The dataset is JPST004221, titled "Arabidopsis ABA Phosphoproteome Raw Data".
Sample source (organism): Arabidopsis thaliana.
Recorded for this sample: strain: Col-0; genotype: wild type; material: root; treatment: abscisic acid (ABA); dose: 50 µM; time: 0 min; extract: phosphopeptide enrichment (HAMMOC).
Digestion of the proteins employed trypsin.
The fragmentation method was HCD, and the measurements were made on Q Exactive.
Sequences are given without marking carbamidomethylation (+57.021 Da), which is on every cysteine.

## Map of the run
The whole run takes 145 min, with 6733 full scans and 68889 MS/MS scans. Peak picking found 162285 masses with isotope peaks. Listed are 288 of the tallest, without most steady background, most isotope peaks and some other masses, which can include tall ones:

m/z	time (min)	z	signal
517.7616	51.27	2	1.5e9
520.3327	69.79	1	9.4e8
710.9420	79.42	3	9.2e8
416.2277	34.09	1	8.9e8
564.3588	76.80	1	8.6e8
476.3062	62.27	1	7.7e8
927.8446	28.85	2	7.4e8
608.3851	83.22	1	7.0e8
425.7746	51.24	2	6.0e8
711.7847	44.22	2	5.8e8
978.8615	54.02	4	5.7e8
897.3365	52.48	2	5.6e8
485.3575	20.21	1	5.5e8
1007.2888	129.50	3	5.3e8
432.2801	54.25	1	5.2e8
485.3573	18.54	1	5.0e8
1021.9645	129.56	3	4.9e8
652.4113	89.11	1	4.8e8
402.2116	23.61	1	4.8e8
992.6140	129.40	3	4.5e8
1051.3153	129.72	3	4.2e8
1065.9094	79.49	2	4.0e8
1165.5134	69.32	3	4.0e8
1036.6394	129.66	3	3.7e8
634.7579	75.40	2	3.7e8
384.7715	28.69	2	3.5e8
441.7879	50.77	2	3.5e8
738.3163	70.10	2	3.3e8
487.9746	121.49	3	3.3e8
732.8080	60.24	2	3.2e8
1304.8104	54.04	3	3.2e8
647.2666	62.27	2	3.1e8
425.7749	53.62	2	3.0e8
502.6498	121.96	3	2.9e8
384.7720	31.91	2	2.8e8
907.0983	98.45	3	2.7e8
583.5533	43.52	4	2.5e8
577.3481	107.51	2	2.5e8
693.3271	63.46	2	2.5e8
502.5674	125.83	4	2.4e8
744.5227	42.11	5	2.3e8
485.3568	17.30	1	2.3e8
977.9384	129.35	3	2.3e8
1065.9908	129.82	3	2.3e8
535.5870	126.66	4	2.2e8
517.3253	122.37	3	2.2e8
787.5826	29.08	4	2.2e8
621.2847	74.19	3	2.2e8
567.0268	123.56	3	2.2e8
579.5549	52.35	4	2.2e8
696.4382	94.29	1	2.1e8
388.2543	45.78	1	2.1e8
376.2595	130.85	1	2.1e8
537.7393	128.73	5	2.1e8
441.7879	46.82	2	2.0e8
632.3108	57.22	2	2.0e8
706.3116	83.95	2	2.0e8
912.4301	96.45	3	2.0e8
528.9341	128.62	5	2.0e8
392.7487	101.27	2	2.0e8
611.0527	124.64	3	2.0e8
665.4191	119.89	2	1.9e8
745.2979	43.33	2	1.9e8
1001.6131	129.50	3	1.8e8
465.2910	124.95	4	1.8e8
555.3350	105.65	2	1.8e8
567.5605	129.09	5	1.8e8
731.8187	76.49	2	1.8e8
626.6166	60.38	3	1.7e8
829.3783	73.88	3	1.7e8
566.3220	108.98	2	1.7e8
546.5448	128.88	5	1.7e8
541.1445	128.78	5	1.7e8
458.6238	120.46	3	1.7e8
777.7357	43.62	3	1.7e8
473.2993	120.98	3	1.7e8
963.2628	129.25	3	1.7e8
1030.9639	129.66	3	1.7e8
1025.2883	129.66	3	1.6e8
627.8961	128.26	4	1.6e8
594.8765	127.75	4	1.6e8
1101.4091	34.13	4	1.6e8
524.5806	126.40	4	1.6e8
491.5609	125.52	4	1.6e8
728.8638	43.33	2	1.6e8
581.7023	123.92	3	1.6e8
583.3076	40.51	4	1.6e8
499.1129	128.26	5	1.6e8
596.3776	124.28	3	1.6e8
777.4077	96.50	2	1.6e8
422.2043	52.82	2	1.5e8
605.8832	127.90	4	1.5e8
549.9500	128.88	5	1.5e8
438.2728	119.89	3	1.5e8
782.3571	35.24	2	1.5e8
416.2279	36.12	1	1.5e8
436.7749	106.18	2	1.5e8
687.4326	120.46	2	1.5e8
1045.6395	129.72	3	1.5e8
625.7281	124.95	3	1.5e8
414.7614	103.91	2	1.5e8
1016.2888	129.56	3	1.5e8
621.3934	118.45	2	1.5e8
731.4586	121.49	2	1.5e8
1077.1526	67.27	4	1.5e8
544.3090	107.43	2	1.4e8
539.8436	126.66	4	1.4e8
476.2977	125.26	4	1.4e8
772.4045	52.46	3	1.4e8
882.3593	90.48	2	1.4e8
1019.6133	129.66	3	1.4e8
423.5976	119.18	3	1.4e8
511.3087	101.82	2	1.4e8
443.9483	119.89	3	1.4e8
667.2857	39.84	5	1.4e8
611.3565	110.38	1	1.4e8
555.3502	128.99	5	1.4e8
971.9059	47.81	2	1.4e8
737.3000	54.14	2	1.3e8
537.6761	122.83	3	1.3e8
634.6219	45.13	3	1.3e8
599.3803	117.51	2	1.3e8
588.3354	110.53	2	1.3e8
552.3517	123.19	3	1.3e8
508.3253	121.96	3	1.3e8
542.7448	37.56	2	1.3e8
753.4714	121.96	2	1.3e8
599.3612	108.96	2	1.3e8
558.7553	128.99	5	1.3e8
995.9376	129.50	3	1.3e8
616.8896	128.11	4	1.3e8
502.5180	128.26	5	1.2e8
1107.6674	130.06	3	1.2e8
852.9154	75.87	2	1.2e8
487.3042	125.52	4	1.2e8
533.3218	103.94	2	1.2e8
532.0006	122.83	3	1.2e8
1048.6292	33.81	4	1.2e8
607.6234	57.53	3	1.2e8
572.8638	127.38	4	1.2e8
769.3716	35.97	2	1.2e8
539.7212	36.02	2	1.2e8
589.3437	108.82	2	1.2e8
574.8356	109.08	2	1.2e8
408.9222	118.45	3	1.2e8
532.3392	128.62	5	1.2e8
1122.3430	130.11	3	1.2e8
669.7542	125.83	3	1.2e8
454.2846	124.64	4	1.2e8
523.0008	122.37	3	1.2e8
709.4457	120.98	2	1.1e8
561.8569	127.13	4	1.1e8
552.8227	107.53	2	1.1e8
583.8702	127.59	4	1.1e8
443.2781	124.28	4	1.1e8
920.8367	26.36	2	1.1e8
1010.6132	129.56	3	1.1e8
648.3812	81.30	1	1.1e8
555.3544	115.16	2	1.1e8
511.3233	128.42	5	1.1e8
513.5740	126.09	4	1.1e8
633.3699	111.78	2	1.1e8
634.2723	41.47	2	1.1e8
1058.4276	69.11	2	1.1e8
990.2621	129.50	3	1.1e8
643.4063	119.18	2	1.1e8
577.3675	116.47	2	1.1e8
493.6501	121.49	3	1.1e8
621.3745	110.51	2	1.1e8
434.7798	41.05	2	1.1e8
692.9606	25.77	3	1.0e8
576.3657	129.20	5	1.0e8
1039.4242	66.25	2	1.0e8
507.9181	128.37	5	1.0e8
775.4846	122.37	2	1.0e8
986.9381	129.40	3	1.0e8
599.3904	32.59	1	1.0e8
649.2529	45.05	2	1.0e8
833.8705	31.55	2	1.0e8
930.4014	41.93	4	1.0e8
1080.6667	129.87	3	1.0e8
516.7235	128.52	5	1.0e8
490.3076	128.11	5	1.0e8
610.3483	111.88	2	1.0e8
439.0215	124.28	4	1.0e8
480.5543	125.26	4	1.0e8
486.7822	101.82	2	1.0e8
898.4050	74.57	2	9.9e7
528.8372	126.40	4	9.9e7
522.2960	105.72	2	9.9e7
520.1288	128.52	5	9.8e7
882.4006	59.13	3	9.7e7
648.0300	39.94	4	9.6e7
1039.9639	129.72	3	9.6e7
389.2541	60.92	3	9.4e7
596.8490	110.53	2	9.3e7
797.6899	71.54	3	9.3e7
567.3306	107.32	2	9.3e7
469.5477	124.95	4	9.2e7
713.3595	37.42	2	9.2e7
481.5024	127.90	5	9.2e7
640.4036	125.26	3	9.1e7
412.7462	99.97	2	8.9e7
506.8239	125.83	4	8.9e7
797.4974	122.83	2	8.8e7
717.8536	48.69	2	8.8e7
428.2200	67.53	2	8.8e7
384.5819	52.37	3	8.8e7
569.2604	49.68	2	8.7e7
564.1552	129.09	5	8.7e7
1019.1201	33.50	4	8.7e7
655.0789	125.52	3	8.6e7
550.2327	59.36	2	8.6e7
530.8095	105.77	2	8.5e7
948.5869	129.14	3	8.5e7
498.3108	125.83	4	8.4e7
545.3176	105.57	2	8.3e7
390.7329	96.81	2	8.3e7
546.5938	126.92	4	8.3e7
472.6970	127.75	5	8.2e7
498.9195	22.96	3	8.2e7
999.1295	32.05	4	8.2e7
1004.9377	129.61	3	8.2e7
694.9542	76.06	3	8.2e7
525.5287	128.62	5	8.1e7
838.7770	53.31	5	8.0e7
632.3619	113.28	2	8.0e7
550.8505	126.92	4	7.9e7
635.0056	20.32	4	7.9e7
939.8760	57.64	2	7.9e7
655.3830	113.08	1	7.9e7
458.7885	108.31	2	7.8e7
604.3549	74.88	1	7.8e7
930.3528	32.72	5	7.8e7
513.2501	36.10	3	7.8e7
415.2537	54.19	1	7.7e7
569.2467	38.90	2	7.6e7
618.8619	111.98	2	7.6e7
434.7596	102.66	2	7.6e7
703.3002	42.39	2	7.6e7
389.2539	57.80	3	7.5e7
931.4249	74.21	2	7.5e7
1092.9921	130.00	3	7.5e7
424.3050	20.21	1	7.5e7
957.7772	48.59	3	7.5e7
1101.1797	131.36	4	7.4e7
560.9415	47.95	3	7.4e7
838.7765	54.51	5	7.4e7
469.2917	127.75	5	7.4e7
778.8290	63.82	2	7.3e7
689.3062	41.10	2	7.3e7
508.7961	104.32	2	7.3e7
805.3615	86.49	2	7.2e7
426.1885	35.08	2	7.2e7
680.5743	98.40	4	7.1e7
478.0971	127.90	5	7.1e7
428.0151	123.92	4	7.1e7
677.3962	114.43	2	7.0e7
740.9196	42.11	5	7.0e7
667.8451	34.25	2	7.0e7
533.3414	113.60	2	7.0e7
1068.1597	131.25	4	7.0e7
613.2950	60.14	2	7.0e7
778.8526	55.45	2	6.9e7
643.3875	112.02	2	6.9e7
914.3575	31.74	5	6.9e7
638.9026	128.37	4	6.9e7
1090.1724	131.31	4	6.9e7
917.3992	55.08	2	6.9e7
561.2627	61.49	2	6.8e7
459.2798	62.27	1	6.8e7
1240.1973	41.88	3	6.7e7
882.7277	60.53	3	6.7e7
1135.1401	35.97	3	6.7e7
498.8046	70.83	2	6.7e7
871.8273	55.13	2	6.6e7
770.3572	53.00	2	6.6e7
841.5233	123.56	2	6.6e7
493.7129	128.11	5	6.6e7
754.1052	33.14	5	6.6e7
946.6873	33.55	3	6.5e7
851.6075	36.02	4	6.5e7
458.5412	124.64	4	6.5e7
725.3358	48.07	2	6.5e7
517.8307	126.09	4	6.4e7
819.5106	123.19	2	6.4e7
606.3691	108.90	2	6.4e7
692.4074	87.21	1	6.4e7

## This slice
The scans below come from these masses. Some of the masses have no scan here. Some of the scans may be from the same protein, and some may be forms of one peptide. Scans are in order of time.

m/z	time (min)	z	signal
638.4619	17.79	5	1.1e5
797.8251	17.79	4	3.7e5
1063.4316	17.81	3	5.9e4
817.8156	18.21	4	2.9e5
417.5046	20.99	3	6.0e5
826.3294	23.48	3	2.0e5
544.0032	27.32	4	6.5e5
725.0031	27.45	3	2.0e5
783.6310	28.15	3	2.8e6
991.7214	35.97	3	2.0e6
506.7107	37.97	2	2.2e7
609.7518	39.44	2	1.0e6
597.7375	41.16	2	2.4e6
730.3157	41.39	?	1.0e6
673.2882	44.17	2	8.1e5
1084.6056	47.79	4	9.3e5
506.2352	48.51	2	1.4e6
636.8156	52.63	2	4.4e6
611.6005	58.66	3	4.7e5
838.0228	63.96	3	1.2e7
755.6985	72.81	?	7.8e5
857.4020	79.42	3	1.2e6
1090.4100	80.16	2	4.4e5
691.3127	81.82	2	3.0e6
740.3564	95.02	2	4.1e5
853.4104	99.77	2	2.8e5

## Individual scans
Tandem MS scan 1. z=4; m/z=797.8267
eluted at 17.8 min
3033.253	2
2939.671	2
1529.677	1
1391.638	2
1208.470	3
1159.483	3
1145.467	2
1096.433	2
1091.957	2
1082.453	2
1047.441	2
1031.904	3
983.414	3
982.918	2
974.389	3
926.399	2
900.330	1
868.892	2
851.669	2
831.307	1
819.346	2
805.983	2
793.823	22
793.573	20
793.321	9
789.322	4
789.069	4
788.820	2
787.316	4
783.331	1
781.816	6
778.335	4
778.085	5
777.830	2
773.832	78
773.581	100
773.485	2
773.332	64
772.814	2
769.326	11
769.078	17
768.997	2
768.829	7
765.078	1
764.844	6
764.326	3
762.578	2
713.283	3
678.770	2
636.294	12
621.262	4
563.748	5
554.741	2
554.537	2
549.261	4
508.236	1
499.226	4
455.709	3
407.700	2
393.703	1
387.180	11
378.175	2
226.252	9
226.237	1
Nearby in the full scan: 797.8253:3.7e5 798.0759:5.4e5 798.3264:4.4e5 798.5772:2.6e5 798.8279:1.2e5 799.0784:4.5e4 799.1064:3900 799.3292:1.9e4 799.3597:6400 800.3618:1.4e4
Annotated peaks: {"549.261": "y5", "636.294": "y6 +S", "387.180": "y7^2 +H", "455.709": "y8^2 +H", "499.226": "y9^2 +S", "563.748": "y10^2 +E", "621.262": "y11^2 +D", "678.770": "y12^2 +D", "407.700": "b7^2", "508.236": "b10^2 +GSG", "1391.638": "b14", "764.844": "b15^2 +H", "974.389": "b18^2 +HS[+79.9663]D", "1031.904": "b19^2 +D", "1096.433": "b20^2 +E", "1208.470": "b22^2 +SH", "805.983": "b22^3", "851.669": "b23^3 +H", "378.175": "y7-H2O^2", "554.741": "y10-H2O^2", "713.283": "y13-H3PO4^2", "781.816": "y14-H3PO4^2", "982.918": "b19-H3PO4^2", "1047.441": "b20-H3PO4^2", "1159.483": "b22-H3PO4^2", "773.332": "p-H3PO4^4", "793.321": "p-H2O^4", "793.573": "p-NH3^4", "773.581": "p-H3PO4^4 M+1", "773.832": "p-H3PO4^4 M+2", "793.823": "p-NH3^4 M+1", "983.414": "b19-H3PO4^2 M+1"}
Ranked matches:
1) [-17.0265]-QPNTRPHGSGSTSTHHS[+79.9663]DDESHHSGTSER | strong

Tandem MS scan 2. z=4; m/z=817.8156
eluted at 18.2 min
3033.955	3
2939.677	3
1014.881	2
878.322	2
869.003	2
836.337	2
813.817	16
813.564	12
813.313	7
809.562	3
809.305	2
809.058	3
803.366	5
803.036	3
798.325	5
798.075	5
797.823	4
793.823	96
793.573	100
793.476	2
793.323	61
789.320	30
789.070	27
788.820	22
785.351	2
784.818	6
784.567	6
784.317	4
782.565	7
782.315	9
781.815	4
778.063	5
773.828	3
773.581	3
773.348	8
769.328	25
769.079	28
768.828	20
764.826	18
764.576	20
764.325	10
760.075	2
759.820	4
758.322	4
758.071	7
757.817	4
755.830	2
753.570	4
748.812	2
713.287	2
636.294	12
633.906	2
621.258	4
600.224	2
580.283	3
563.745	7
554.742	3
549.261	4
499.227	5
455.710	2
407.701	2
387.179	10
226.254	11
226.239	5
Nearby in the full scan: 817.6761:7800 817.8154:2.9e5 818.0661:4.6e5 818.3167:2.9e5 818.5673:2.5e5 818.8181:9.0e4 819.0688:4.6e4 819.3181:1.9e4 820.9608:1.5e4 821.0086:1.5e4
Annotated peaks: {"549.261": "y5", "636.294": "y6 +S", "773.348": "y7 +H", "387.179": "y7^2", "455.710": "y8^2 +H", "499.227": "y9^2 +S", "563.745": "y10^2 +E", "621.258": "y11^2 +D", "580.283": "b5", "407.701": "b7^2 +PH", "878.322": "b23^3", "554.742": "y10-H2O^2", "713.287": "y13-H3PO4^2", "781.815": "y14-H3PO4^2", "793.323": "p-H3PO4^4", "813.313": "p-H2O^4", "813.564": "p-NH3^4", "793.573": "p-H3PO4^4 M+1", "793.823": "p-H3PO4^4 M+2", "813.817": "p-NH3^4 M+1"}
Ranked matches:
1) [-17.0265]-QPNTRPHGSGS[+79.9663]TSTHHS[+79.9663]DDESHHSGTSER | very weak
2) [-17.0265]-QPNTRPHGSGSTS[+79.9663]THHS[+79.9663]DDESHHSGTSER | very weak
3) [-17.0265]-QPNTRPHGS[+79.9663]GSTSTHHS[+79.9663]DDESHHSGTSER | very weak
4) [-17.0265]-QPNTRPHGSGST[+79.9663]STHHS[+79.9663]DDESHHSGTSER | very weak
Too few site-determining ions to place the modification firmly.

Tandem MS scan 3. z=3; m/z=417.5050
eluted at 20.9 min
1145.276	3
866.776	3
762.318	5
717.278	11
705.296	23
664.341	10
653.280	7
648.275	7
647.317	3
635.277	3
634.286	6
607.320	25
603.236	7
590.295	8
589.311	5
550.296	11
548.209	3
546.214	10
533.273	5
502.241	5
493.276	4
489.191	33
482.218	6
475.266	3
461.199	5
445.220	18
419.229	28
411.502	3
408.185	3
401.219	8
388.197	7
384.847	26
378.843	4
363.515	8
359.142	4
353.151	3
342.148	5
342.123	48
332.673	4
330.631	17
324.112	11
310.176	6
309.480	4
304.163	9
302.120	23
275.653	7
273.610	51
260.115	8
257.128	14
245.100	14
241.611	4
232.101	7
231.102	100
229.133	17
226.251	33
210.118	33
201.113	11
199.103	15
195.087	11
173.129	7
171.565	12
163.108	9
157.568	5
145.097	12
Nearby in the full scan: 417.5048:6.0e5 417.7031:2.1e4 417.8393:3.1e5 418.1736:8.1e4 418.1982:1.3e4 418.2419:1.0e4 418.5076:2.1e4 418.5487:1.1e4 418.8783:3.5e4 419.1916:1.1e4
Annotated peaks: nothing assigned
Ranked matches: unassigned

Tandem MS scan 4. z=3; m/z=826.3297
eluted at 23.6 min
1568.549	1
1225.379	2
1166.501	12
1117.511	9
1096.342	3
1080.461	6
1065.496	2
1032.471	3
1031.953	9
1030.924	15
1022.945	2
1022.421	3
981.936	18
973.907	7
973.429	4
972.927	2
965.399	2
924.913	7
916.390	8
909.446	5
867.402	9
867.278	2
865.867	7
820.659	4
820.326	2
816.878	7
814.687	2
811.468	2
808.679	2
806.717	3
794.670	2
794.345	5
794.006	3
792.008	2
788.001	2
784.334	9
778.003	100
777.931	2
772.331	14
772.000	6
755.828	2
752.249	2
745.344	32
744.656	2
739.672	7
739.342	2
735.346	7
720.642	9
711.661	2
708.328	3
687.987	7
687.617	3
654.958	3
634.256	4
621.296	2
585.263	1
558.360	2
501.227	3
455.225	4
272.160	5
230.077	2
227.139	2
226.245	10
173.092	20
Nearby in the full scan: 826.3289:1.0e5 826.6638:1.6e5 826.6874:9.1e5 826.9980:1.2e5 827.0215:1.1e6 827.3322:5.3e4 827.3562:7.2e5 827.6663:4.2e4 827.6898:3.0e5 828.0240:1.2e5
Annotated peaks: {"558.360": "y5", "909.446": "y8 +PSS[+79.9663]", "455.225": "y8^2", "752.249": "b7", "867.278": "b8 +D", "1096.342": "b11 +GGD", "1225.379": "b12 +E", "1568.549": "b15 +QSQ", "708.328": "y6-NH3", "811.468": "y8-H3PO4", "820.326": "p-H2O^3", "820.659": "p-NH3^3"}
Ranked matches:
1) [-17.0265]-QDHSDDADGGDEQSQPSS[+79.9663]PSVKK | moderate
2) [-17.0265]-QDHSDDADGGDEQSQPS[+79.9663]SPSVKK | very weak
Too few site-determining ions to place the modification firmly.

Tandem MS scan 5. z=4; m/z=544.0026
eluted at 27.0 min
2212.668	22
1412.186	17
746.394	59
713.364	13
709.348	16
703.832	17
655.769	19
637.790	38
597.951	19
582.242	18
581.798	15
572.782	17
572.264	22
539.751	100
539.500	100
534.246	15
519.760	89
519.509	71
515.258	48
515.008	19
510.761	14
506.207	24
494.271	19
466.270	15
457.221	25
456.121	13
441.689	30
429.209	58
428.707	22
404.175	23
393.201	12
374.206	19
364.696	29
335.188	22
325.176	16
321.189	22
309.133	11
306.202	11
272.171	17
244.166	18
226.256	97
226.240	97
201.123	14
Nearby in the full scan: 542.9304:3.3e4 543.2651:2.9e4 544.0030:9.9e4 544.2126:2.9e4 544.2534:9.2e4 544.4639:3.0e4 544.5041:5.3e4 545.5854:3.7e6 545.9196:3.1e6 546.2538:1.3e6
Annotated peaks: {"325.176": "y5^2", "746.394": "y6 +P", "581.798": "y10^2", "703.832": "y12^2 +DE", "441.689": "b7^2", "506.207": "b8^2 +E", "494.271": "y4-H2O", "364.696": "y6-H2O^2", "572.782": "y10-H2O^2", "335.188": "b6-H3PO4^2", "457.221": "b8-H3PO4^2", "655.769": "b11-H2O^2", "519.509": "p-H3PO4^4", "539.500": "p-H2O^4", "539.751": "p-NH3^4", "519.760": "p-H3PO4^4 M+1"}
Ranked matches:
1) TKRDS[+79.9663]VDETSEVPHVEHK | weak
2) T[+79.9663]KRDSVDETSEVPHVEHK | weak
Too few site-determining ions to place the modification firmly.

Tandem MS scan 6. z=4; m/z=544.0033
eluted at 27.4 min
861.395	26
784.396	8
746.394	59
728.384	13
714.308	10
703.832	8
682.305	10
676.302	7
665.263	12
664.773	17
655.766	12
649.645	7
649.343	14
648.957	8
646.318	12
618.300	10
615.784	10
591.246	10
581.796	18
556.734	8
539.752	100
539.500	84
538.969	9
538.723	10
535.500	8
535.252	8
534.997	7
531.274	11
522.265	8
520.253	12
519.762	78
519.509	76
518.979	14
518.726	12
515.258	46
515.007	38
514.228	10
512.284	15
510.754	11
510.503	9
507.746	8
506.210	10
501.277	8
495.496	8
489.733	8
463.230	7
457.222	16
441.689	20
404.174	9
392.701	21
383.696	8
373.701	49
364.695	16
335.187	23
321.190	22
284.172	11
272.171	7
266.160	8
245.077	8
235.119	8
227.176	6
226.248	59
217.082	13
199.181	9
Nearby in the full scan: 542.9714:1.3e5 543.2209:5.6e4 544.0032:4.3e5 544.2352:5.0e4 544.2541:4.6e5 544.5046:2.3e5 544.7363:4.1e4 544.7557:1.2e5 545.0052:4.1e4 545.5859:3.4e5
Annotated peaks: {"284.172": "y2 +HK", "512.284": "y4 +VE", "649.343": "y5 +H", "746.394": "y6 +P", "373.701": "y6^2", "531.274": "y9^2 +SEV", "581.796": "y10^2 +T", "646.318": "y11^2 +E", "703.832": "y12^2 +D", "501.277": "b4", "441.689": "b7^2 +S[+79.9663]VD", "506.210": "b8^2 +E", "556.734": "b9^2 +T", "664.773": "b11^2 +SE", "714.308": "b12^2 +V", "676.302": "b17^3", "266.160": "y2-H2O", "728.384": "y6-H2O", "364.695": "y6-H2O^2", "522.265": "y9-H2O^2", "335.187": "b6-H3PO4^2", "784.396": "b7-H3PO4", "392.701": "b7-H3PO4^2", "457.222": "b8-H3PO4^2", "507.746": "b9-H3PO4^2", "591.246": "b10-H2O^2", "615.784": "b11-H3PO4^2", "655.766": "b11-H2O^2", "519.509": "p-H3PO4^4", "539.500": "p-H2O^4", "539.752": "p-NH3^4", "217.082": "internal SE", "235.119": "internal PH", "245.077": "internal DE", "463.230": "internal EVPH", "519.762": "p-H3PO4^4 M+1"}
Ranked matches:
1) TKRDS[+79.9663]VDETSEVPHVEHK | strong
2) T[+79.9663]KRDSVDETSEVPHVEHK | very weak
Too few site-determining ions to place the modification firmly.

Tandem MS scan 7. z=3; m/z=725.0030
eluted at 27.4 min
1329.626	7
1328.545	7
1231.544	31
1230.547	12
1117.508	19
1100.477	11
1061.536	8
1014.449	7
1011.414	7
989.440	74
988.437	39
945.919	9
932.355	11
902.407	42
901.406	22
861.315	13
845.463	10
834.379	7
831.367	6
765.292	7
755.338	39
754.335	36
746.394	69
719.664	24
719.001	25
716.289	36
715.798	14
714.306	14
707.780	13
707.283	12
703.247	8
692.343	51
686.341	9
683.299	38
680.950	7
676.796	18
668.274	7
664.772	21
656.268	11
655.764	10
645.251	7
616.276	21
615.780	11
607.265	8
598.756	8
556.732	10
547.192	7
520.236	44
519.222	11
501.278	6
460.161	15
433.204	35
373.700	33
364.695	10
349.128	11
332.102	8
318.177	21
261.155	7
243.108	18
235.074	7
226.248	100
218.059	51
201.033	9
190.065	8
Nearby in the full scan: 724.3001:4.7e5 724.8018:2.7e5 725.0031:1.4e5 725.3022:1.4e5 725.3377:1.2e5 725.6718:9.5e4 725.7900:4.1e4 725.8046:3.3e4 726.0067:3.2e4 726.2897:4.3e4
The same neutral mass as scan 6, in a different charge state and at about the same time. The peaks in common include scan 6's b4, b9^2, b11^2, b12^2, y6 and y6^2.
Annotated peaks: {"746.394": "y6", "373.700": "y6^2", "845.463": "y7 +V", "1061.536": "y9 +SE", "501.278": "b4", "668.274": "b5 +S[+79.9663]", "1011.414": "b8 +VDE", "556.732": "b9^2 +T", "1328.545": "b11 +SE", "664.772": "b11^2", "714.306": "b12^2 +V", "831.367": "b14^2 +PH", "364.695": "y6-H2O^2", "615.780": "b11-H3PO4^2", "655.764": "b11-H2O^2", "1329.626": "b12-H3PO4", "692.343": "p-H3PO4^3", "719.001": "p-H2O^3", "656.268": "b11-H2O^2 M+1"}
Ranked matches:
1) TKRDS[+79.9663]VDETSEVPHVEHK | moderate
2) T[+79.9663]KRDSVDETSEVPHVEHK | very weak
Too few site-determining ions to place the modification firmly.

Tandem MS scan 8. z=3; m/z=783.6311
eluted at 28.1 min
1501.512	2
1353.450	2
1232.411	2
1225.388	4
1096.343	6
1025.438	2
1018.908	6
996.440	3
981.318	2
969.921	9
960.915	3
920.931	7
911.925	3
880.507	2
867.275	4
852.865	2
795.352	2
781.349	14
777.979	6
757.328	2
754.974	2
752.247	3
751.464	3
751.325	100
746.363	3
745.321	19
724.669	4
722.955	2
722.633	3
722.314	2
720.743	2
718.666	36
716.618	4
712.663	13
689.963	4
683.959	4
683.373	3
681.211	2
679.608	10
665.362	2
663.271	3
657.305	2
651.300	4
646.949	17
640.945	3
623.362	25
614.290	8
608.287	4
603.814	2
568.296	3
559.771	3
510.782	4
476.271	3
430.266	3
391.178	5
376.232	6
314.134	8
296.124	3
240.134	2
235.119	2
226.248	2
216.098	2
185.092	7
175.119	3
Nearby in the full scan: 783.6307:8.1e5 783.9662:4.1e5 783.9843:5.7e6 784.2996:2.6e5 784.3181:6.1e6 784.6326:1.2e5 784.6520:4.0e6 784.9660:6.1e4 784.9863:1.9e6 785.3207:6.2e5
Annotated peaks: {"430.266": "y4", "781.349": "y7 +PSS[+79.9663]", "391.178": "y7^2", "996.440": "y9 +SQ", "681.211": "b6", "752.247": "b7 +A", "867.275": "b8 +D", "981.318": "b10 +GG", "1096.343": "b11 +D", "1225.388": "b12 +E", "1353.450": "b13 +Q", "720.743": "b14^2 +S", "683.373": "y7-H3PO4"}
Ranked matches:
1) [-17.0265]-QDHSDDADGGDEQSQPSS[+79.9663]PSVK | moderate
2) [-17.0265]-QDHSDDADGGDEQSQPS[+79.9663]SPSVK | very weak
Too few site-determining ions to place the modification firmly.

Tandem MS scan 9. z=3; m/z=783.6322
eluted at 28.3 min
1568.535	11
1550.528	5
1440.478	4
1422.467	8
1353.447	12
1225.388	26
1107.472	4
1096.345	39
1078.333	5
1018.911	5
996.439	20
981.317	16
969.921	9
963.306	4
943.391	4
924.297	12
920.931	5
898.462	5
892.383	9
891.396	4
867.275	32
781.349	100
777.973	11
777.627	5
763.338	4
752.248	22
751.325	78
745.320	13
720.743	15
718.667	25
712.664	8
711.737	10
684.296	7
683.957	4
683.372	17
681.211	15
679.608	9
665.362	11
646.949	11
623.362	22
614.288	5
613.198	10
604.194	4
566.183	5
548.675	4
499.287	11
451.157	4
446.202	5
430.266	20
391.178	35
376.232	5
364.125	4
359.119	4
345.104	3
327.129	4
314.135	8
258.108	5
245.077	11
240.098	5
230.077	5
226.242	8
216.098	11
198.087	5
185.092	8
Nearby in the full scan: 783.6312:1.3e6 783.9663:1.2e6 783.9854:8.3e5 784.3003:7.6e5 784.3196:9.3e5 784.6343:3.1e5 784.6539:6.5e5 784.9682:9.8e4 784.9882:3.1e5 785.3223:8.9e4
Annotated peaks: {"430.266": "y4", "684.296": "y6 +SS[+79.9663]", "781.349": "y7 +P", "391.178": "y7^2", "996.439": "y9 +SQ", "364.125": "b3 +[-17.0265]-QDH", "451.157": "b4 +S", "566.183": "b5 +D", "681.211": "b6 +D", "752.248": "b7 +A", "867.275": "b8 +D", "924.297": "b9 +G", "981.317": "b10 +G", "1096.345": "b11 +D", "548.675": "b11^2", "1225.388": "b12 +E", "613.198": "b12^2", "1353.447": "b13 +Q", "1440.478": "b14 +S", "720.743": "b14^2", "1568.535": "b15 +Q", "499.287": "y5-H3PO4", "683.372": "y7-H3PO4", "763.338": "y7-H2O", "891.396": "y8-H2O", "892.383": "y8-NH3", "446.202": "y8-H2O^2", "898.462": "y9-H3PO4", "1107.472": "y10-NH3", "963.306": "b10-H2O", "1078.333": "b11-H2O", "604.194": "b12-H2O^2", "1422.467": "b14-H2O", "711.737": "b14-H2O^2", "1550.528": "b15-H2O", "777.627": "p-H2O^3", "185.092": "internal PS", "198.087": "internal QS-H2O", "216.098": "internal QS", "230.077": "internal DGG", "240.098": "internal EQ-H2O", "245.077": "internal DE", "258.108": "internal EQ", "345.104": "internal DGGD", "359.119": "internal DADG"}
Ranked matches:
1) [-17.0265]-QDHSDDADGGDEQSQPSS[+79.9663]PSVK | very strong

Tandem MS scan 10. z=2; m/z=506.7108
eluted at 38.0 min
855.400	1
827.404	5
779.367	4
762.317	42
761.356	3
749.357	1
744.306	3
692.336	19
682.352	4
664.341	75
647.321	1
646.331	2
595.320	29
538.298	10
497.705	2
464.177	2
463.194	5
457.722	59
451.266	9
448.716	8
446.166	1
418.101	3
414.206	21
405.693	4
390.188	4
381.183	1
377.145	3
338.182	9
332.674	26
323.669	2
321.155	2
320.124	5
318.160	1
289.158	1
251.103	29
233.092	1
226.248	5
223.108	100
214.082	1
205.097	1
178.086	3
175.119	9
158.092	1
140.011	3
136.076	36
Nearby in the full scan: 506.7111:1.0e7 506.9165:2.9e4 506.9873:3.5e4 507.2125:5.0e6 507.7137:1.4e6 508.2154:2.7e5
Annotated peaks: {"175.119": "y1 +R", "338.182": "y2 +Y", "451.266": "y3 +L", "538.298": "y4 +S", "595.320": "y5 +G", "762.317": "y6 +S[+79.9663]", "463.194": "y7^2 +Y", "251.103": "b2 +SY", "418.101": "b3 +S[+79.9663]", "158.092": "y1-NH3", "321.155": "y2-NH3", "289.158": "y5-H2O^2", "664.341": "y6-H3PO4", "744.306": "y6-H2O", "332.674": "y6-H3PO4^2", "827.404": "y7-H3PO4", "414.206": "y7-H3PO4^2", "233.092": "b2-H2O", "320.124": "b3-H3PO4", "377.145": "b4-H3PO4", "464.177": "b5-H3PO4", "223.108": "a2", "457.722": "p-H3PO4^2", "497.705": "p-H2O^2", "136.076": "imm(Y)"}
Ranked matches:
1) SYS[+79.9663]GSLYR | very strong

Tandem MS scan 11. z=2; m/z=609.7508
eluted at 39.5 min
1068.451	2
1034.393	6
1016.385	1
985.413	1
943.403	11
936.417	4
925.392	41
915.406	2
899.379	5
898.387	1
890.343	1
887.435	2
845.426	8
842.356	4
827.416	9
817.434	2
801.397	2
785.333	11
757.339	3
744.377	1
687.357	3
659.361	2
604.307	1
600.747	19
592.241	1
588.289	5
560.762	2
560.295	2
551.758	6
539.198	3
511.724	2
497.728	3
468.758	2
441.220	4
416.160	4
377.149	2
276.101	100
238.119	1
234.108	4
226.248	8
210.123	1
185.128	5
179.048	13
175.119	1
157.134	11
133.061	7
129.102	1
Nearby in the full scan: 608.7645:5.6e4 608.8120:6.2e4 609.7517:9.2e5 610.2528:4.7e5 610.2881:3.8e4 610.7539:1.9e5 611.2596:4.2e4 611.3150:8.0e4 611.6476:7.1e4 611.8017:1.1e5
Annotated peaks: {"179.048": "y1 +C", "276.101": "y2 +P", "377.149": "y3 +T", "539.198": "b4", "785.333": "b6 +FV", "842.356": "b7 +G", "943.403": "b8 +T", "416.160": "y4-H2O", "441.220": "b4-H3PO4", "588.289": "b5-H3PO4", "687.357": "b6-H3PO4", "744.377": "b7-H3PO4", "845.426": "b8-H3PO4", "925.392": "b8-H2O", "511.724": "b9-H2O^2", "757.339": "a6", "915.406": "a8", "560.762": "p-H3PO4^2", "600.747": "p-H2O^2"}
Ranked matches:
1) S[+79.9663]RNTFVGTPC | weak
2) SRNT[+79.9663]FVGTPC | weak
Too few site-determining ions to place the modification firmly.

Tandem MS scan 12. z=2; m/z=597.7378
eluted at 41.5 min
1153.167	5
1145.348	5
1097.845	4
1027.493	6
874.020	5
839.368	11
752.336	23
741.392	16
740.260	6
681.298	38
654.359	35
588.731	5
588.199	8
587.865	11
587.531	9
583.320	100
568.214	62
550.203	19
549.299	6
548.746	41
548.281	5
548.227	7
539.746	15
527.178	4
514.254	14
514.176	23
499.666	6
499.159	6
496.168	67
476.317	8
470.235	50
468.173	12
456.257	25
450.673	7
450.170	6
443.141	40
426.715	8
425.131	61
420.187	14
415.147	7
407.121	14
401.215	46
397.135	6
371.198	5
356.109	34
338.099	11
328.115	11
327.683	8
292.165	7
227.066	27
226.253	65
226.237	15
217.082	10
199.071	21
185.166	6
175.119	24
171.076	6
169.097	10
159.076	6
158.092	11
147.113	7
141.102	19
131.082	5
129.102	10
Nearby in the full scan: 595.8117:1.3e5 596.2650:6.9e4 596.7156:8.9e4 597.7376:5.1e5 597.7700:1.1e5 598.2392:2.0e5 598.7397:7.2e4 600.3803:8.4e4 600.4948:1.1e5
Annotated peaks: {"175.119": "y1 +R", "401.215": "y3 +PE", "568.214": "y4 +S[+79.9663]", "681.298": "y5 +L", "752.336": "y6 +A", "839.368": "y7 +S", "420.187": "y7^2", "227.066": "b2 +[-17.0265]-QD", "356.109": "b3 +E", "443.141": "b4 +S", "514.176": "b5 +A", "158.092": "y1-NH3", "470.235": "y4-H3PO4", "550.203": "y4-H2O", "583.320": "y5-H3PO4", "292.165": "y5-H3PO4^2", "654.359": "y6-H3PO4", "327.683": "y6-H3PO4^2", "741.392": "y7-H3PO4", "371.198": "y7-H3PO4^2", "338.099": "b3-H2O", "425.131": "b4-H2O", "496.168": "b5-H2O", "199.071": "a2", "328.115": "a3", "415.147": "a4", "548.746": "p-H3PO4^2", "588.731": "p-H2O^2", "131.082": "internal SA-CO", "159.076": "internal SA", "217.082": "internal ES"}
Ranked matches:
1) [-17.0265]-QDESALS[+79.9663]PER | very strong

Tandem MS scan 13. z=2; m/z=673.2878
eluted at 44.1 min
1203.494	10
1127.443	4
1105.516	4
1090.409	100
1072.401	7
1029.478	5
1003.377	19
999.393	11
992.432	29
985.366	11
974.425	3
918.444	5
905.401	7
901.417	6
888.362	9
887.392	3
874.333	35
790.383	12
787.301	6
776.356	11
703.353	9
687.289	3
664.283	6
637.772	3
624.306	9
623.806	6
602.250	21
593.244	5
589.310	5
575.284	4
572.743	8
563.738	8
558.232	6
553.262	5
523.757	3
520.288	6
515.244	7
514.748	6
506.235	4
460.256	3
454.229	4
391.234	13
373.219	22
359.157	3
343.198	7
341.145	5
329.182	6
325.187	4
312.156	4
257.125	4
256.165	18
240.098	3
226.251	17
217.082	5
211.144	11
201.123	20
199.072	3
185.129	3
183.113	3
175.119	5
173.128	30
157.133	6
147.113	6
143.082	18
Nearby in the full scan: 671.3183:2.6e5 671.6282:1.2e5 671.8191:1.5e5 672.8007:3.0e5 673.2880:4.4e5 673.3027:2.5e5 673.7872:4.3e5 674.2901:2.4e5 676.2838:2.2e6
Annotated peaks: {"147.113": "y1 +K", "391.234": "y3 +PF", "558.232": "y4 +S[+79.9663]", "787.301": "y6 +ND", "874.333": "y7 +S", "1003.377": "y8 +E", "1090.409": "y9 +S", "1203.494": "y10 +I", "602.250": "y10^2", "637.772": "y11^2 +A", "143.082": "b2 +AA", "256.165": "b3 +I", "343.198": "b4 +S", "460.256": "y4-H3PO4", "575.284": "y5-H3PO4", "776.356": "y7-H3PO4", "905.401": "y8-H3PO4", "985.366": "y8-H2O", "992.432": "y9-H3PO4", "1072.401": "y9-H2O", "1105.516": "y10-H3PO4", "553.262": "y10-H3PO4^2", "593.244": "y10-H2O^2", "325.187": "b4-H2O", "454.229": "b5-H2O", "664.283": "p-H2O^2", "157.133": "internal AI-CO", "173.128": "internal IS-CO", "183.113": "internal IS-H2O", "185.129": "internal AI", "199.072": "internal SE-H2O", "201.123": "internal IS", "217.082": "internal SE"}
Ranked matches:
1) AAISESNDS[+79.9663]PFK | very strong

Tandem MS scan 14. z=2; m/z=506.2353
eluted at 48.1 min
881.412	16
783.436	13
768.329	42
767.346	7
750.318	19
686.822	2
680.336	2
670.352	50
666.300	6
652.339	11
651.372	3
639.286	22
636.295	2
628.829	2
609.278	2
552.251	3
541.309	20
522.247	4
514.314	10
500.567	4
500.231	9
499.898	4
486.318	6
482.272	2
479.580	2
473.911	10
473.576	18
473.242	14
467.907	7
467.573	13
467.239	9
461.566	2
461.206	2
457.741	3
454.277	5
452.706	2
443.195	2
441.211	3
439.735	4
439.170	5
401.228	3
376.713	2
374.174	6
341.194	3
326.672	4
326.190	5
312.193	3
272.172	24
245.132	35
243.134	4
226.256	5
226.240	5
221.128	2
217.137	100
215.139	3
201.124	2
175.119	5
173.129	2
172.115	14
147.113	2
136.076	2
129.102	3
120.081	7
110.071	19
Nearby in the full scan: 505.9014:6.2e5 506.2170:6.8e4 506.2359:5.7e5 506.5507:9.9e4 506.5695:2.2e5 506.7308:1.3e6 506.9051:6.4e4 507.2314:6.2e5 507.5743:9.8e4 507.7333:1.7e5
Annotated peaks: {"175.119": "y1 +R", "272.172": "y2 +P", "439.170": "y3 +S[+79.9663]", "552.251": "y4 +I", "639.286": "y5 +S", "341.194": "y3-H3PO4", "454.277": "y4-H3PO4", "541.309": "y5-H3PO4", "441.211": "b6-H2O"}
Ranked matches:
1) AGATASIS[+79.9663]PR via the M+1 peak | very weak
2) FPTVQPS[+79.9663]R | very weak
Different peptides fit this precursor.

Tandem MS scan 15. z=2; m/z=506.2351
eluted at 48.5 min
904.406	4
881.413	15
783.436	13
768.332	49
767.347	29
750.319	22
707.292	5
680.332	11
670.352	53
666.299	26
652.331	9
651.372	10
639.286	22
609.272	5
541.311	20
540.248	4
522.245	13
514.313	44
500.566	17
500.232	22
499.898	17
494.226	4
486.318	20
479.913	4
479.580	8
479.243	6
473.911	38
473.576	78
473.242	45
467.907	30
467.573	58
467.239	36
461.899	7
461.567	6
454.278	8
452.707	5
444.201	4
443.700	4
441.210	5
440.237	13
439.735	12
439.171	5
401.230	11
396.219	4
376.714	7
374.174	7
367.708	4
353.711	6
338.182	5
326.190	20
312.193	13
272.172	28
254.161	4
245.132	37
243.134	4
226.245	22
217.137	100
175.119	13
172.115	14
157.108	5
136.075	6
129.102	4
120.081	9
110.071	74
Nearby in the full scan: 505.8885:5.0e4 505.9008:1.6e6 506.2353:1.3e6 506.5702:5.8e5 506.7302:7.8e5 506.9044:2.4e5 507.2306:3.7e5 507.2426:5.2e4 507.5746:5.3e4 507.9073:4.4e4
Annotated peaks: {"175.119": "y1 +R", "439.171": "y3 +PS[+79.9663]", "666.299": "y5 +VQ", "767.347": "y6 +T", "245.132": "b2 +FP", "670.352": "b6", "157.108": "y1-H2O", "750.319": "y6-NH3", "217.137": "a2", "120.081": "imm(F)"}
Ranked matches:
1) FPTVQPS[+79.9663]R | very weak
2) GSRRDS[+79.9663]PR via the M+1 peak | very weak
Different peptides fit this precursor.

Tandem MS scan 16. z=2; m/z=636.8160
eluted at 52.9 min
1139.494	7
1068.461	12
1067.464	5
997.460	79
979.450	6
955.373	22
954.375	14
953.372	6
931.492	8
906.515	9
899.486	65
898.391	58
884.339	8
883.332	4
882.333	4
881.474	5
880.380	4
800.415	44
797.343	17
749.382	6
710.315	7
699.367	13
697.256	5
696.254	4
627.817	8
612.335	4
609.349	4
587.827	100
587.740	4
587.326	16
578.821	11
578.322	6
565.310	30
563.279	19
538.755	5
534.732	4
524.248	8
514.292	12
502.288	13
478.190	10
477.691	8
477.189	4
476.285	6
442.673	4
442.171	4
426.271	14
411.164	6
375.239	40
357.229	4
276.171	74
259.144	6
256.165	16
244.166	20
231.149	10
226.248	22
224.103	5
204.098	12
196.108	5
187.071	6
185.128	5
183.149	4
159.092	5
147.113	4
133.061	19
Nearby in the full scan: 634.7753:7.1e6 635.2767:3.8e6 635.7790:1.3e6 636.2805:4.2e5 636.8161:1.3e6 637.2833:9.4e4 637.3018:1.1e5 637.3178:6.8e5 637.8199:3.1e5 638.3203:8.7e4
Annotated peaks: {"147.113": "y1 +K", "244.166": "y2 +P", "411.164": "y3 +S[+79.9663]", "524.248": "y4 +L", "710.315": "y6 +AD", "797.343": "y7 +S", "898.391": "y8 +T", "997.460": "y9 +V", "563.279": "y10^2 +K", "276.171": "b2 +FK", "375.239": "b3 +V", "476.285": "b4 +T", "749.382": "b7 +SAD", "426.271": "y4-H3PO4", "612.335": "y6-H3PO4", "699.367": "y7-H3PO4", "800.415": "y8-H3PO4", "880.380": "y8-H2O", "899.486": "y9-H3PO4", "979.450": "y9-H2O", "514.292": "y10-H3PO4^2", "259.144": "b2-NH3", "357.229": "b3-H2O", "931.492": "b9-H3PO4", "587.827": "p-H3PO4^2", "187.071": "internal AD"}
Ranked matches:
1) FKVTSADLS[+79.9663]PK | very strong

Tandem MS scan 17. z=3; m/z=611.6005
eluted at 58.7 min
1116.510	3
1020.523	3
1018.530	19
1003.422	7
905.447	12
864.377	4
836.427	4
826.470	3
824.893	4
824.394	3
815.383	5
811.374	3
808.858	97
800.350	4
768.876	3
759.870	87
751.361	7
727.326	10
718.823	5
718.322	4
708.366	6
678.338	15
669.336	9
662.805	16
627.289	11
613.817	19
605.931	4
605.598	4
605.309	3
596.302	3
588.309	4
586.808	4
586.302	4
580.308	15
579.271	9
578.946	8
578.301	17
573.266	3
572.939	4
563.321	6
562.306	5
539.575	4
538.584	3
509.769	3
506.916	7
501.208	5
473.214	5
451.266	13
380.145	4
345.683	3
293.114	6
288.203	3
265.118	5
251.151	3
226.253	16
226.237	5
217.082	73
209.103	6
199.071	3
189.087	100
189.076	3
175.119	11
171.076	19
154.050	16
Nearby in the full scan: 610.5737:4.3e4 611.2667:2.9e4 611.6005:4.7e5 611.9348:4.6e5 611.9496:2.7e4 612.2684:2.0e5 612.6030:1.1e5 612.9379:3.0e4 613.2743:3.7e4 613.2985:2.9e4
Annotated peaks: {"175.119": "y1 +R", "288.203": "y2 +I", "451.266": "y3 +Y", "580.308": "y4 +E", "708.366": "y5 +Q", "836.427": "y6 +Q", "1003.422": "y7 +S[+79.9663]", "1116.510": "y8 +L", "627.289": "y9^2 +H", "662.805": "y10^2 +A", "727.326": "y11^2 +E", "808.858": "y12^2 +Y", "539.575": "y12^3", "217.082": "b2 +SE", "380.145": "b3 +Y", "345.683": "y5-H2O^2", "905.447": "y7-H3PO4", "1018.530": "y8-H3PO4", "509.769": "y8-H3PO4^2", "578.301": "y9-H3PO4^2", "613.817": "y10-H3PO4^2", "678.338": "y11-H3PO4^2", "718.322": "y11-H2O^2", "759.870": "y12-H3PO4^2", "800.350": "y12-NH3^2", "824.394": "y13-H3PO4^2", "864.377": "y13-H2O^2", "199.071": "b2-H2O", "189.087": "a2", "578.946": "p-H3PO4^3", "605.598": "p-H2O^3", "209.103": "internal AH", "251.151": "internal HL", "265.118": "internal EY-CO", "293.114": "internal EY", "501.208": "internal YEAH", "605.931": "p-H2O^3 M+1", "718.823": "y11-H2O^2 M+1", "824.893": "y13-H3PO4^2 M+1"}
Ranked matches:
1) SEYEAHLS[+79.9663]QQEYIR | very strong

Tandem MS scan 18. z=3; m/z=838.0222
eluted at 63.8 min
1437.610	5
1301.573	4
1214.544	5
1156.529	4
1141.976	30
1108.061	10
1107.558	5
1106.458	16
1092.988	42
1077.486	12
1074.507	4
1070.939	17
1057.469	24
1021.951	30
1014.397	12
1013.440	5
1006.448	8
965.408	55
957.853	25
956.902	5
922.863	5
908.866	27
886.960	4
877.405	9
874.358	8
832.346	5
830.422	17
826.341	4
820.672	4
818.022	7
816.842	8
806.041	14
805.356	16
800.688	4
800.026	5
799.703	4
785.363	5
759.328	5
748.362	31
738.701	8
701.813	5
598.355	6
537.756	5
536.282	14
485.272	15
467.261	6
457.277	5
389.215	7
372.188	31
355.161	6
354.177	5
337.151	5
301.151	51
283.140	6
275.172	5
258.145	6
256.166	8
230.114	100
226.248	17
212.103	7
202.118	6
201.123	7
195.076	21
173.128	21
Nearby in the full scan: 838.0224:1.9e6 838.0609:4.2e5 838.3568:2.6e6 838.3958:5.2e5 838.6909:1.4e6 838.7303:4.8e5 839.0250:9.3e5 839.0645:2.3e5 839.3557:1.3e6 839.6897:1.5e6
Annotated peaks: {"275.172": "y2 +QK", "389.215": "y3 +N", "536.282": "y4 +F", "748.362": "y6 +PD", "877.405": "y7 +E", "1006.448": "y8 +E", "1077.486": "y9 +A", "1214.544": "y10 +H", "1301.573": "y11 +S", "701.813": "y12^2 +T", "759.328": "y13^2 +D", "816.842": "y14^2 +D", "874.358": "y15^2 +D", "957.853": "y16^2 +S[+79.9663]", "1014.397": "y17^2 +I", "1070.939": "y18^2 +L", "1106.458": "y19^2 +A", "1141.976": "y20^2 +A", "230.114": "b2 +TQ", "301.151": "b3 +A", "372.188": "b4 +A", "485.272": "b5 +L", "598.355": "b6 +I", "258.145": "y2-NH3", "908.866": "y16-H3PO4^2", "965.408": "y17-H3PO4^2", "1021.951": "y18-H3PO4^2", "1057.469": "y19-H3PO4^2", "1092.988": "y20-H3PO4^2", "212.103": "b2-H2O", "283.140": "b3-H2O", "354.177": "b4-H2O", "355.161": "b4-NH3", "467.261": "b5-H2O", "922.863": "b17-NH3^2", "1013.440": "b19-H3PO4^2", "202.118": "a2", "457.277": "a5", "805.356": "p-H3PO4^3", "832.346": "p-NH3^3", "256.166": "internal AAL"}
Ranked matches:
1) TQAALIS[+79.9663]DDDTSHAEEPDFNQK | very strong

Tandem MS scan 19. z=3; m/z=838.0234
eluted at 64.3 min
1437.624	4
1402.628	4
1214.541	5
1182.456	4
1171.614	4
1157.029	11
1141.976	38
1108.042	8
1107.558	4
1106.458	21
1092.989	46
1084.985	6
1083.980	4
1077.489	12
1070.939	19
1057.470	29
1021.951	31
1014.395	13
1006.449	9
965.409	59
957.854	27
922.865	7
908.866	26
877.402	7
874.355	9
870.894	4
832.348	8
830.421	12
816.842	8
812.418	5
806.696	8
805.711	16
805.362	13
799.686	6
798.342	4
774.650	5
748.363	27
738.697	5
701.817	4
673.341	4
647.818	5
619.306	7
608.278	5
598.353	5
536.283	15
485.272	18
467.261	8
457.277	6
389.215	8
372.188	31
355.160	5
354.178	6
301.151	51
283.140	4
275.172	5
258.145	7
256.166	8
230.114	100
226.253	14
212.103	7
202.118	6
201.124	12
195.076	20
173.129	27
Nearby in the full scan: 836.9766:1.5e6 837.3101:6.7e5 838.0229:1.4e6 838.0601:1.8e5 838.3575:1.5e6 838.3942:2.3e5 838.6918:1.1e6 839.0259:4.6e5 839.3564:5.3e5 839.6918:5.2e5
The same precursor as scan 18. Shared peaks include scan 18's y12^2, y14^2, y15^2, y16^2, y17^2, y18^2, y19^2 and y20^2.
Annotated peaks: {"275.172": "y2 +QK", "389.215": "y3 +N", "536.283": "y4 +F", "748.363": "y6 +PD", "877.402": "y7 +E", "1006.449": "y8 +E", "1077.489": "y9 +A", "1214.541": "y10 +H", "1402.628": "y12 +TS", "701.817": "y12^2", "816.842": "y14^2 +DD", "874.355": "y15^2 +D", "957.854": "y16^2 +S[+79.9663]", "1014.395": "y17^2 +I", "1070.939": "y18^2 +L", "1106.458": "y19^2 +A", "1141.976": "y20^2 +A", "230.114": "b2 +TQ", "301.151": "b3 +A", "372.188": "b4 +A", "485.272": "b5 +L", "598.353": "b6 +I", "258.145": "y2-NH3", "908.866": "y16-H3PO4^2", "965.409": "y17-H3PO4^2", "1021.951": "y18-H3PO4^2", "1057.470": "y19-H3PO4^2", "1092.989": "y20-H3PO4^2", "212.103": "b2-H2O", "283.140": "b3-H2O", "354.178": "b4-H2O", "355.160": "b4-NH3", "467.261": "b5-H2O", "922.865": "b17-NH3^2", "202.118": "a2", "457.277": "a5", "805.362": "p-H3PO4^3", "832.348": "p-NH3^3", "256.166": "internal AAL"}
Ranked matches:
1) TQAALIS[+79.9663]DDDTSHAEEPDFNQK | very strong

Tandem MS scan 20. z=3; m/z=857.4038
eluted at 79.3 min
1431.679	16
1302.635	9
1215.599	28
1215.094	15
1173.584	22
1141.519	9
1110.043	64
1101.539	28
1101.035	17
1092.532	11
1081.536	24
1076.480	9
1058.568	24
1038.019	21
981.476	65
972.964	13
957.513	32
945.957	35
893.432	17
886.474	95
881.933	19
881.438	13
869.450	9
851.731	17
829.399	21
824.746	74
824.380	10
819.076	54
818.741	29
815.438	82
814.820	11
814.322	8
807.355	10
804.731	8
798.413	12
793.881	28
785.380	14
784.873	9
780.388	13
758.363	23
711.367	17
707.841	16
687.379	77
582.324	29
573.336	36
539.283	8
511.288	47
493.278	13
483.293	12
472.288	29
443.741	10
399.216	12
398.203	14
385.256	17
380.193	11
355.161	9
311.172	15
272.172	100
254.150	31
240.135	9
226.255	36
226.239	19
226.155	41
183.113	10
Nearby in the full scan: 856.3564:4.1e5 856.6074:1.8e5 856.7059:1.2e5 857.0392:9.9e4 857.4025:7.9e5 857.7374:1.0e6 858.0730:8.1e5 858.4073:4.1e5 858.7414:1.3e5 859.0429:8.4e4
Annotated peaks: {"272.172": "y2 +PR", "385.256": "y3 +L", "472.288": "y4 +S", "573.336": "y5 +T", "687.379": "y6 +N", "815.438": "y7 +Q", "886.474": "y8 +A", "443.741": "y8^2", "957.513": "y9 +A", "1058.568": "y10 +T", "1173.584": "y11 +D", "1302.635": "y12 +E", "1431.679": "y13 +E", "780.388": "y14^2 +K", "881.438": "y16^2 +TT", "945.957": "y17^2 +E", "981.476": "y18^2 +A", "1038.019": "y19^2 +L", "1081.536": "y20^2 +S", "1110.043": "y21^2 +G", "807.355": "b15^2", "798.413": "y7-NH3", "399.216": "y7-H2O^2", "869.450": "y8-NH3", "972.964": "y18-NH3^2", "1101.539": "y21-NH3^2", "254.150": "b3-H3PO4", "311.172": "b4-H3PO4", "398.203": "b5-H3PO4", "511.288": "b6-H3PO4", "582.324": "b7-H3PO4", "711.367": "b8-H3PO4", "707.841": "b14-H3PO4^2", "758.363": "b15-H3PO4^2", "793.881": "b16-H3PO4^2", "829.399": "b17-H3PO4^2", "893.432": "b18-H3PO4^2", "1101.035": "b22-H3PO4^2", "1141.519": "b22-NH3^2", "824.746": "p-H3PO4^3", "851.731": "p-NH3^3", "881.933": "y16^2 M+1"}
Ranked matches:
1) AS[+79.9663]IGSLAETTKEEDTAAQNTSLPR | very strong

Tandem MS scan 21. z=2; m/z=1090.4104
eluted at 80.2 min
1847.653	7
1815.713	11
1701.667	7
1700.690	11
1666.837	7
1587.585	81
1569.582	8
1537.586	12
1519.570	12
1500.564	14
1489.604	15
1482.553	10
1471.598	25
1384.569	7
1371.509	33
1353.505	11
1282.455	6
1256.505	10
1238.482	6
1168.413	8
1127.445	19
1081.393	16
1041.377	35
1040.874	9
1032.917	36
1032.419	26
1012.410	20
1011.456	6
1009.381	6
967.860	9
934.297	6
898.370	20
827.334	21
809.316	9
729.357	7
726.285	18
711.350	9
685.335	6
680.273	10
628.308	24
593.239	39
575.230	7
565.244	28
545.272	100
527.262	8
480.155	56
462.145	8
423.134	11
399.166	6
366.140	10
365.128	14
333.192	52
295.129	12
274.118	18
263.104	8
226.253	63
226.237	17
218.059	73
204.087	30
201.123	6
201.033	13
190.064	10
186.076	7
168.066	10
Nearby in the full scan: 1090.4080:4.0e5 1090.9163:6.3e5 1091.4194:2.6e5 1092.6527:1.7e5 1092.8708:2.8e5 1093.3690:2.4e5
Annotated peaks: {"333.192": "y2 +WK", "545.272": "y4 +PD", "726.285": "y5 +T[+79.9663]", "827.334": "y6 +T", "898.370": "y7 +A", "1012.410": "y8 +N", "1127.445": "y9 +D", "1371.509": "y11 +DE", "1500.564": "y12 +E", "1587.585": "y13 +S", "1815.713": "y15 +DI", "218.059": "b2 +GC", "365.128": "b3 +F", "480.155": "b4 +D", "593.239": "b5 +I", "680.273": "b6 +S", "809.316": "b7 +E", "1168.413": "b10 +DED", "1282.455": "b11 +N", "1353.505": "b12 +A", "527.262": "y4-H2O", "628.308": "y5-H3PO4", "729.357": "y6-H3PO4", "1238.482": "y10-H2O", "1482.553": "y12-H2O", "1489.604": "y13-H3PO4", "1569.582": "y13-H2O", "462.145": "b4-H2O", "575.230": "b5-H2O", "1537.586": "b14-H3PO4", "190.064": "a2", "565.244": "a5", "201.123": "internal IS", "263.104": "internal FD", "399.166": "internal PDW", "423.134": "internal CFD"}
Ranked matches:
1) GCFDISEDEDNATT[+79.9663]PDWK | very strong

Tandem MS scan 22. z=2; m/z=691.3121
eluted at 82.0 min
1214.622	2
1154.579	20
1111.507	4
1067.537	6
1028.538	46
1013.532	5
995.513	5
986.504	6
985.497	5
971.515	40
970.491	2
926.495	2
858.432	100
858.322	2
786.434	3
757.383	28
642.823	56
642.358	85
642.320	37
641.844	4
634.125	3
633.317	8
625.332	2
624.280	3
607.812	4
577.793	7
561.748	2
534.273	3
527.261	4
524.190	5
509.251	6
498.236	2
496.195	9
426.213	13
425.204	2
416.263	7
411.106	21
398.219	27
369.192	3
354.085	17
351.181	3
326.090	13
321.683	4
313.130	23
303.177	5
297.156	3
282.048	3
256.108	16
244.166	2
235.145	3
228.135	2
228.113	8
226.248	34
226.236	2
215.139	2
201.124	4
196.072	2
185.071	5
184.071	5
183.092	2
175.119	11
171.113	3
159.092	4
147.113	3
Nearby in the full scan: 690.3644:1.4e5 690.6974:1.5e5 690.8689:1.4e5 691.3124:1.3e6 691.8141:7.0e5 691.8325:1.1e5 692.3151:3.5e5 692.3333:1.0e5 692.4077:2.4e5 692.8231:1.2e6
Annotated peaks: {"175.119": "y1 +R", "303.177": "y2 +Q", "416.263": "y3 +L", "642.358": "y5 +PE", "321.683": "y5^2", "757.383": "y6 +D", "858.432": "y7 +T", "971.515": "y8 +I", "1028.538": "y9 +G", "1214.622": "y10 +W", "607.812": "y10^2", "354.085": "b2 +S[+79.9663]W", "411.106": "b3 +G", "524.190": "b4 +I", "625.332": "y5-NH3", "256.108": "b2-H3PO4", "313.130": "b3-H3PO4", "426.213": "b4-H3PO4", "527.261": "b5-H3PO4", "326.090": "a2", "496.195": "a4", "642.320": "p-H3PO4^2", "171.113": "internal GI", "215.139": "internal IT", "159.092": "imm(W)", "642.823": "p-H3PO4^2 M+1"}
Ranked matches:
1) S[+79.9663]WGITDPELQR | very strong

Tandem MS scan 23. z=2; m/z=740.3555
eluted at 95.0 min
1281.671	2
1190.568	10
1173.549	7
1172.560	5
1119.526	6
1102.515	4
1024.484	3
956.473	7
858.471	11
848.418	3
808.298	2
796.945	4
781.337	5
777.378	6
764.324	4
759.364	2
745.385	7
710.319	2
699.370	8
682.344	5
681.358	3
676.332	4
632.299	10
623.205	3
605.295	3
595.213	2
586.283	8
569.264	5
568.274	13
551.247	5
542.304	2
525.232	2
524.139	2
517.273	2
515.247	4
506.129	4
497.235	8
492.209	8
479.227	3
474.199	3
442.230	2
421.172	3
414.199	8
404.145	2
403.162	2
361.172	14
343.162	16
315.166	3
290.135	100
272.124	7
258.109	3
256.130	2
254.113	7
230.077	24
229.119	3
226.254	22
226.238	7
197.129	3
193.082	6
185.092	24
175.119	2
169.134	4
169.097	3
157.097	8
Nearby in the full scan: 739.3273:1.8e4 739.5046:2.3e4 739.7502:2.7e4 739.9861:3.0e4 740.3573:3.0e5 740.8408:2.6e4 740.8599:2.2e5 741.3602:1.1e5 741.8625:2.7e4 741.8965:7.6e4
Annotated peaks: {"193.082": "y2 +SS", "290.135": "y3 +P", "361.172": "y4 +A", "781.337": "y7 +QEY", "230.077": "b2 +DN", "343.162": "b3 +L", "414.199": "b4 +A", "515.247": "b5 +T", "586.283": "b6 +A", "699.370": "b7 +I", "956.473": "b9 +QE", "1119.526": "b10 +Y", "1190.568": "b11 +A", "272.124": "y3-H2O", "497.235": "b5-H2O", "568.274": "b6-H2O", "681.358": "b7-H2O", "682.344": "b7-NH3", "1102.515": "b10-NH3", "1172.560": "b11-H2O", "1173.549": "b11-NH3", "315.166": "a3", "157.097": "internal PS-CO", "169.097": "internal AP", "185.092": "internal PS", "256.130": "internal APS", "258.109": "internal QE", "403.162": "internal QEY-H2O", "421.172": "internal QEY", "442.230": "internal AIQE", "492.209": "internal QEYA"}
Ranked matches:
1) DNLATAIQEYAPSS | very strong

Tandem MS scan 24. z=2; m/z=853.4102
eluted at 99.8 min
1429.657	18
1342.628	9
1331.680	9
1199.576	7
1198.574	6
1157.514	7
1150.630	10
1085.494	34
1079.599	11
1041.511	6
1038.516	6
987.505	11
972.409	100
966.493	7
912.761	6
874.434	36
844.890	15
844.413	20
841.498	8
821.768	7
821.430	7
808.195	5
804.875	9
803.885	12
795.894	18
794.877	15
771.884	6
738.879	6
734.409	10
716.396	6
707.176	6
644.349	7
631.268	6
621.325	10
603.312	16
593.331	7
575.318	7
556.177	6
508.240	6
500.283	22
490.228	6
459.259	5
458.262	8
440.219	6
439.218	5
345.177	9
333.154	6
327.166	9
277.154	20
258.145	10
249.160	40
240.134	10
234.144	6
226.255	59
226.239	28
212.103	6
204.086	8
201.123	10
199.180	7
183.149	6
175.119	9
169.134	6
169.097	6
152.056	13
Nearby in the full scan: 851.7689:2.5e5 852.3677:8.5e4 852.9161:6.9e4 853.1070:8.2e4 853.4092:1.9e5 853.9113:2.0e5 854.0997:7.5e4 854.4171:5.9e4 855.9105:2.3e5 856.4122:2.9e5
Annotated peaks: {"972.409": "y8", "1085.494": "y9 +I", "1198.574": "y10 +I", "1342.628": "y12 +GS", "1429.657": "y13 +S", "771.884": "y14^2 +L", "277.154": "b2 +YL", "508.240": "b5 +SGS", "621.325": "b6 +I", "734.409": "b7 +I", "874.434": "y8-H3PO4", "987.505": "y9-H3PO4", "1331.680": "y13-H3PO4", "490.228": "b5-H2O", "603.312": "b6-H2O", "716.396": "b7-H2O", "249.160": "a2", "593.331": "a6", "844.890": "p-NH3^2", "201.123": "internal LS", "240.134": "internal LSG-H2O", "258.145": "internal LSG", "345.177": "internal LSGS", "1199.576": "y10 M+1"}
Ranked matches:
1) YLSGSIIPESTFS[+79.9663]PK | moderate
2) YLSGSIIPES[+79.9663]TFSPK | very weak
3) YLSGSIIPEST[+79.9663]FSPK | very weak
Too few site-determining ions to place the modification firmly.

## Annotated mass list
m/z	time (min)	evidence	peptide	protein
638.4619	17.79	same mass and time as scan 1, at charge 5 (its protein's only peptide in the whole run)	[-17.0265]-QPNTRPHGSGSTSTHHS[+79.9663]DDESHHSGTSER	hypothetical protein (A0A7G2F8V5) (rests on one peptide)
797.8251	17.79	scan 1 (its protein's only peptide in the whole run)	[-17.0265]-QPNTRPHGSGSTSTHHS[+79.9663]DDESHHSGTSER	hypothetical protein (A0A7G2F8V5) (rests on one peptide)
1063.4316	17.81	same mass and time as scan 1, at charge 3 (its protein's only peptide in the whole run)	[-17.0265]-QPNTRPHGSGSTSTHHS[+79.9663]DDESHHSGTSER	hypothetical protein (A0A7G2F8V5) (rests on one peptide)
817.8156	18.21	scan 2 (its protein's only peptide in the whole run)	[-17.0265]-QPNTRPHGSGS[+79.9663]TSTHHS[+79.9663]DDESHHSGTSER (only a guess)	hypothetical protein (A0A7G2F8V5), if the peptide is right (rests on one peptide)
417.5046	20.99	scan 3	not assigned	-
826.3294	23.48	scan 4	[-17.0265]-QDHSDDADGGDEQSQPSS[+79.9663]PSVKK (site uncertain)	RanBD1 domain-containing protein (A0A178UZK0)
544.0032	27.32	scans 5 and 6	TKRDS[+79.9663]VDETSEVPHVEHK (site uncertain)	Protein kinase domain-containing protein (A0A384KAM9)
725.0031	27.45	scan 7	TKRDS[+79.9663]VDETSEVPHVEHK (site uncertain)	Protein kinase domain-containing protein (A0A384KAM9)
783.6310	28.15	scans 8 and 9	[-17.0265]-QDHSDDADGGDEQSQPSS[+79.9663]PSVK	RanBD1 domain-containing protein (A0A178UZK0)
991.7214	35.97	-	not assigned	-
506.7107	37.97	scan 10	SYS[+79.9663]GSLYR	Protein kinase domain-containing protein (A0A384KAM9)
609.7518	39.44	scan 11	S[+79.9663]RNTFVGTPC (site uncertain)	Protein kinase domain-containing protein (A0A384KAM9)
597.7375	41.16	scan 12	[-17.0265]-QDESALS[+79.9663]PER	Protein kinase domain-containing protein (A0A384KAM9)
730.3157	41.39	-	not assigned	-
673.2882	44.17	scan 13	AAISESNDS[+79.9663]PFK	RanBD1 domain-containing protein (A0A178UZK0)
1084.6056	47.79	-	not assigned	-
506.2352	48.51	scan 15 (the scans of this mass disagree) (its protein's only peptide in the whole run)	FPTVQPS[+79.9663]R (only a guess)	ESMD1, if the peptide is right (rests on one peptide)
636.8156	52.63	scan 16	FKVTSADLS[+79.9663]PK	Protein kinase domain-containing protein (A0A384KAM9)
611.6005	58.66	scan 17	SEYEAHLS[+79.9663]QQEYIR	Protein kinase domain-containing protein (A0A384KAM9)
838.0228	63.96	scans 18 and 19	TQAALIS[+79.9663]DDDTSHAEEPDFNQK	Protein kinase domain-containing protein (A0A384KAM9)
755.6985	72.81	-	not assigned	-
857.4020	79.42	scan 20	AS[+79.9663]IGSLAETTKEEDTAAQNTSLPR	Protein kinase domain-containing protein (A0A384KAM9)
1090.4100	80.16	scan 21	GCFDISEDEDNATT[+79.9663]PDWK	Protein kinase domain-containing protein (A0A384KAM9)
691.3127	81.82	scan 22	S[+79.9663]WGITDPELQR	ABC family ABC transporter, putative (DUF3511) (Q9LYH6)
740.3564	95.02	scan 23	DNLATAIQEYAPSS	RanBD1 domain-containing protein (A0A178UZK0)
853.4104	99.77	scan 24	YLSGSIIPESTFS[+79.9663]PK (site uncertain)	Protein kinase domain-containing protein (A0A384KAM9)

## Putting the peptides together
- Scans 4, 8, 9, 13 and 23: 4 peptides of RanBD1 domain-containing protein (AXX17_At4g13260, A0A178UZK0). These scans cover residues 7-18, 295-317 and 430-443 of its 443 residues.
- Scans 5, 6, 7, 10, 11, 12, 16, 17, 18, 19, 20, 21 and 24: 10 peptides of Protein kinase domain-containing protein (At5g14720, A0A384KAM9). These scans cover residues 173-182, 317-330, 344-365, 370-379, 416-433, 447-470, 479-493, 513-538 and 541-551 of its 674 residues.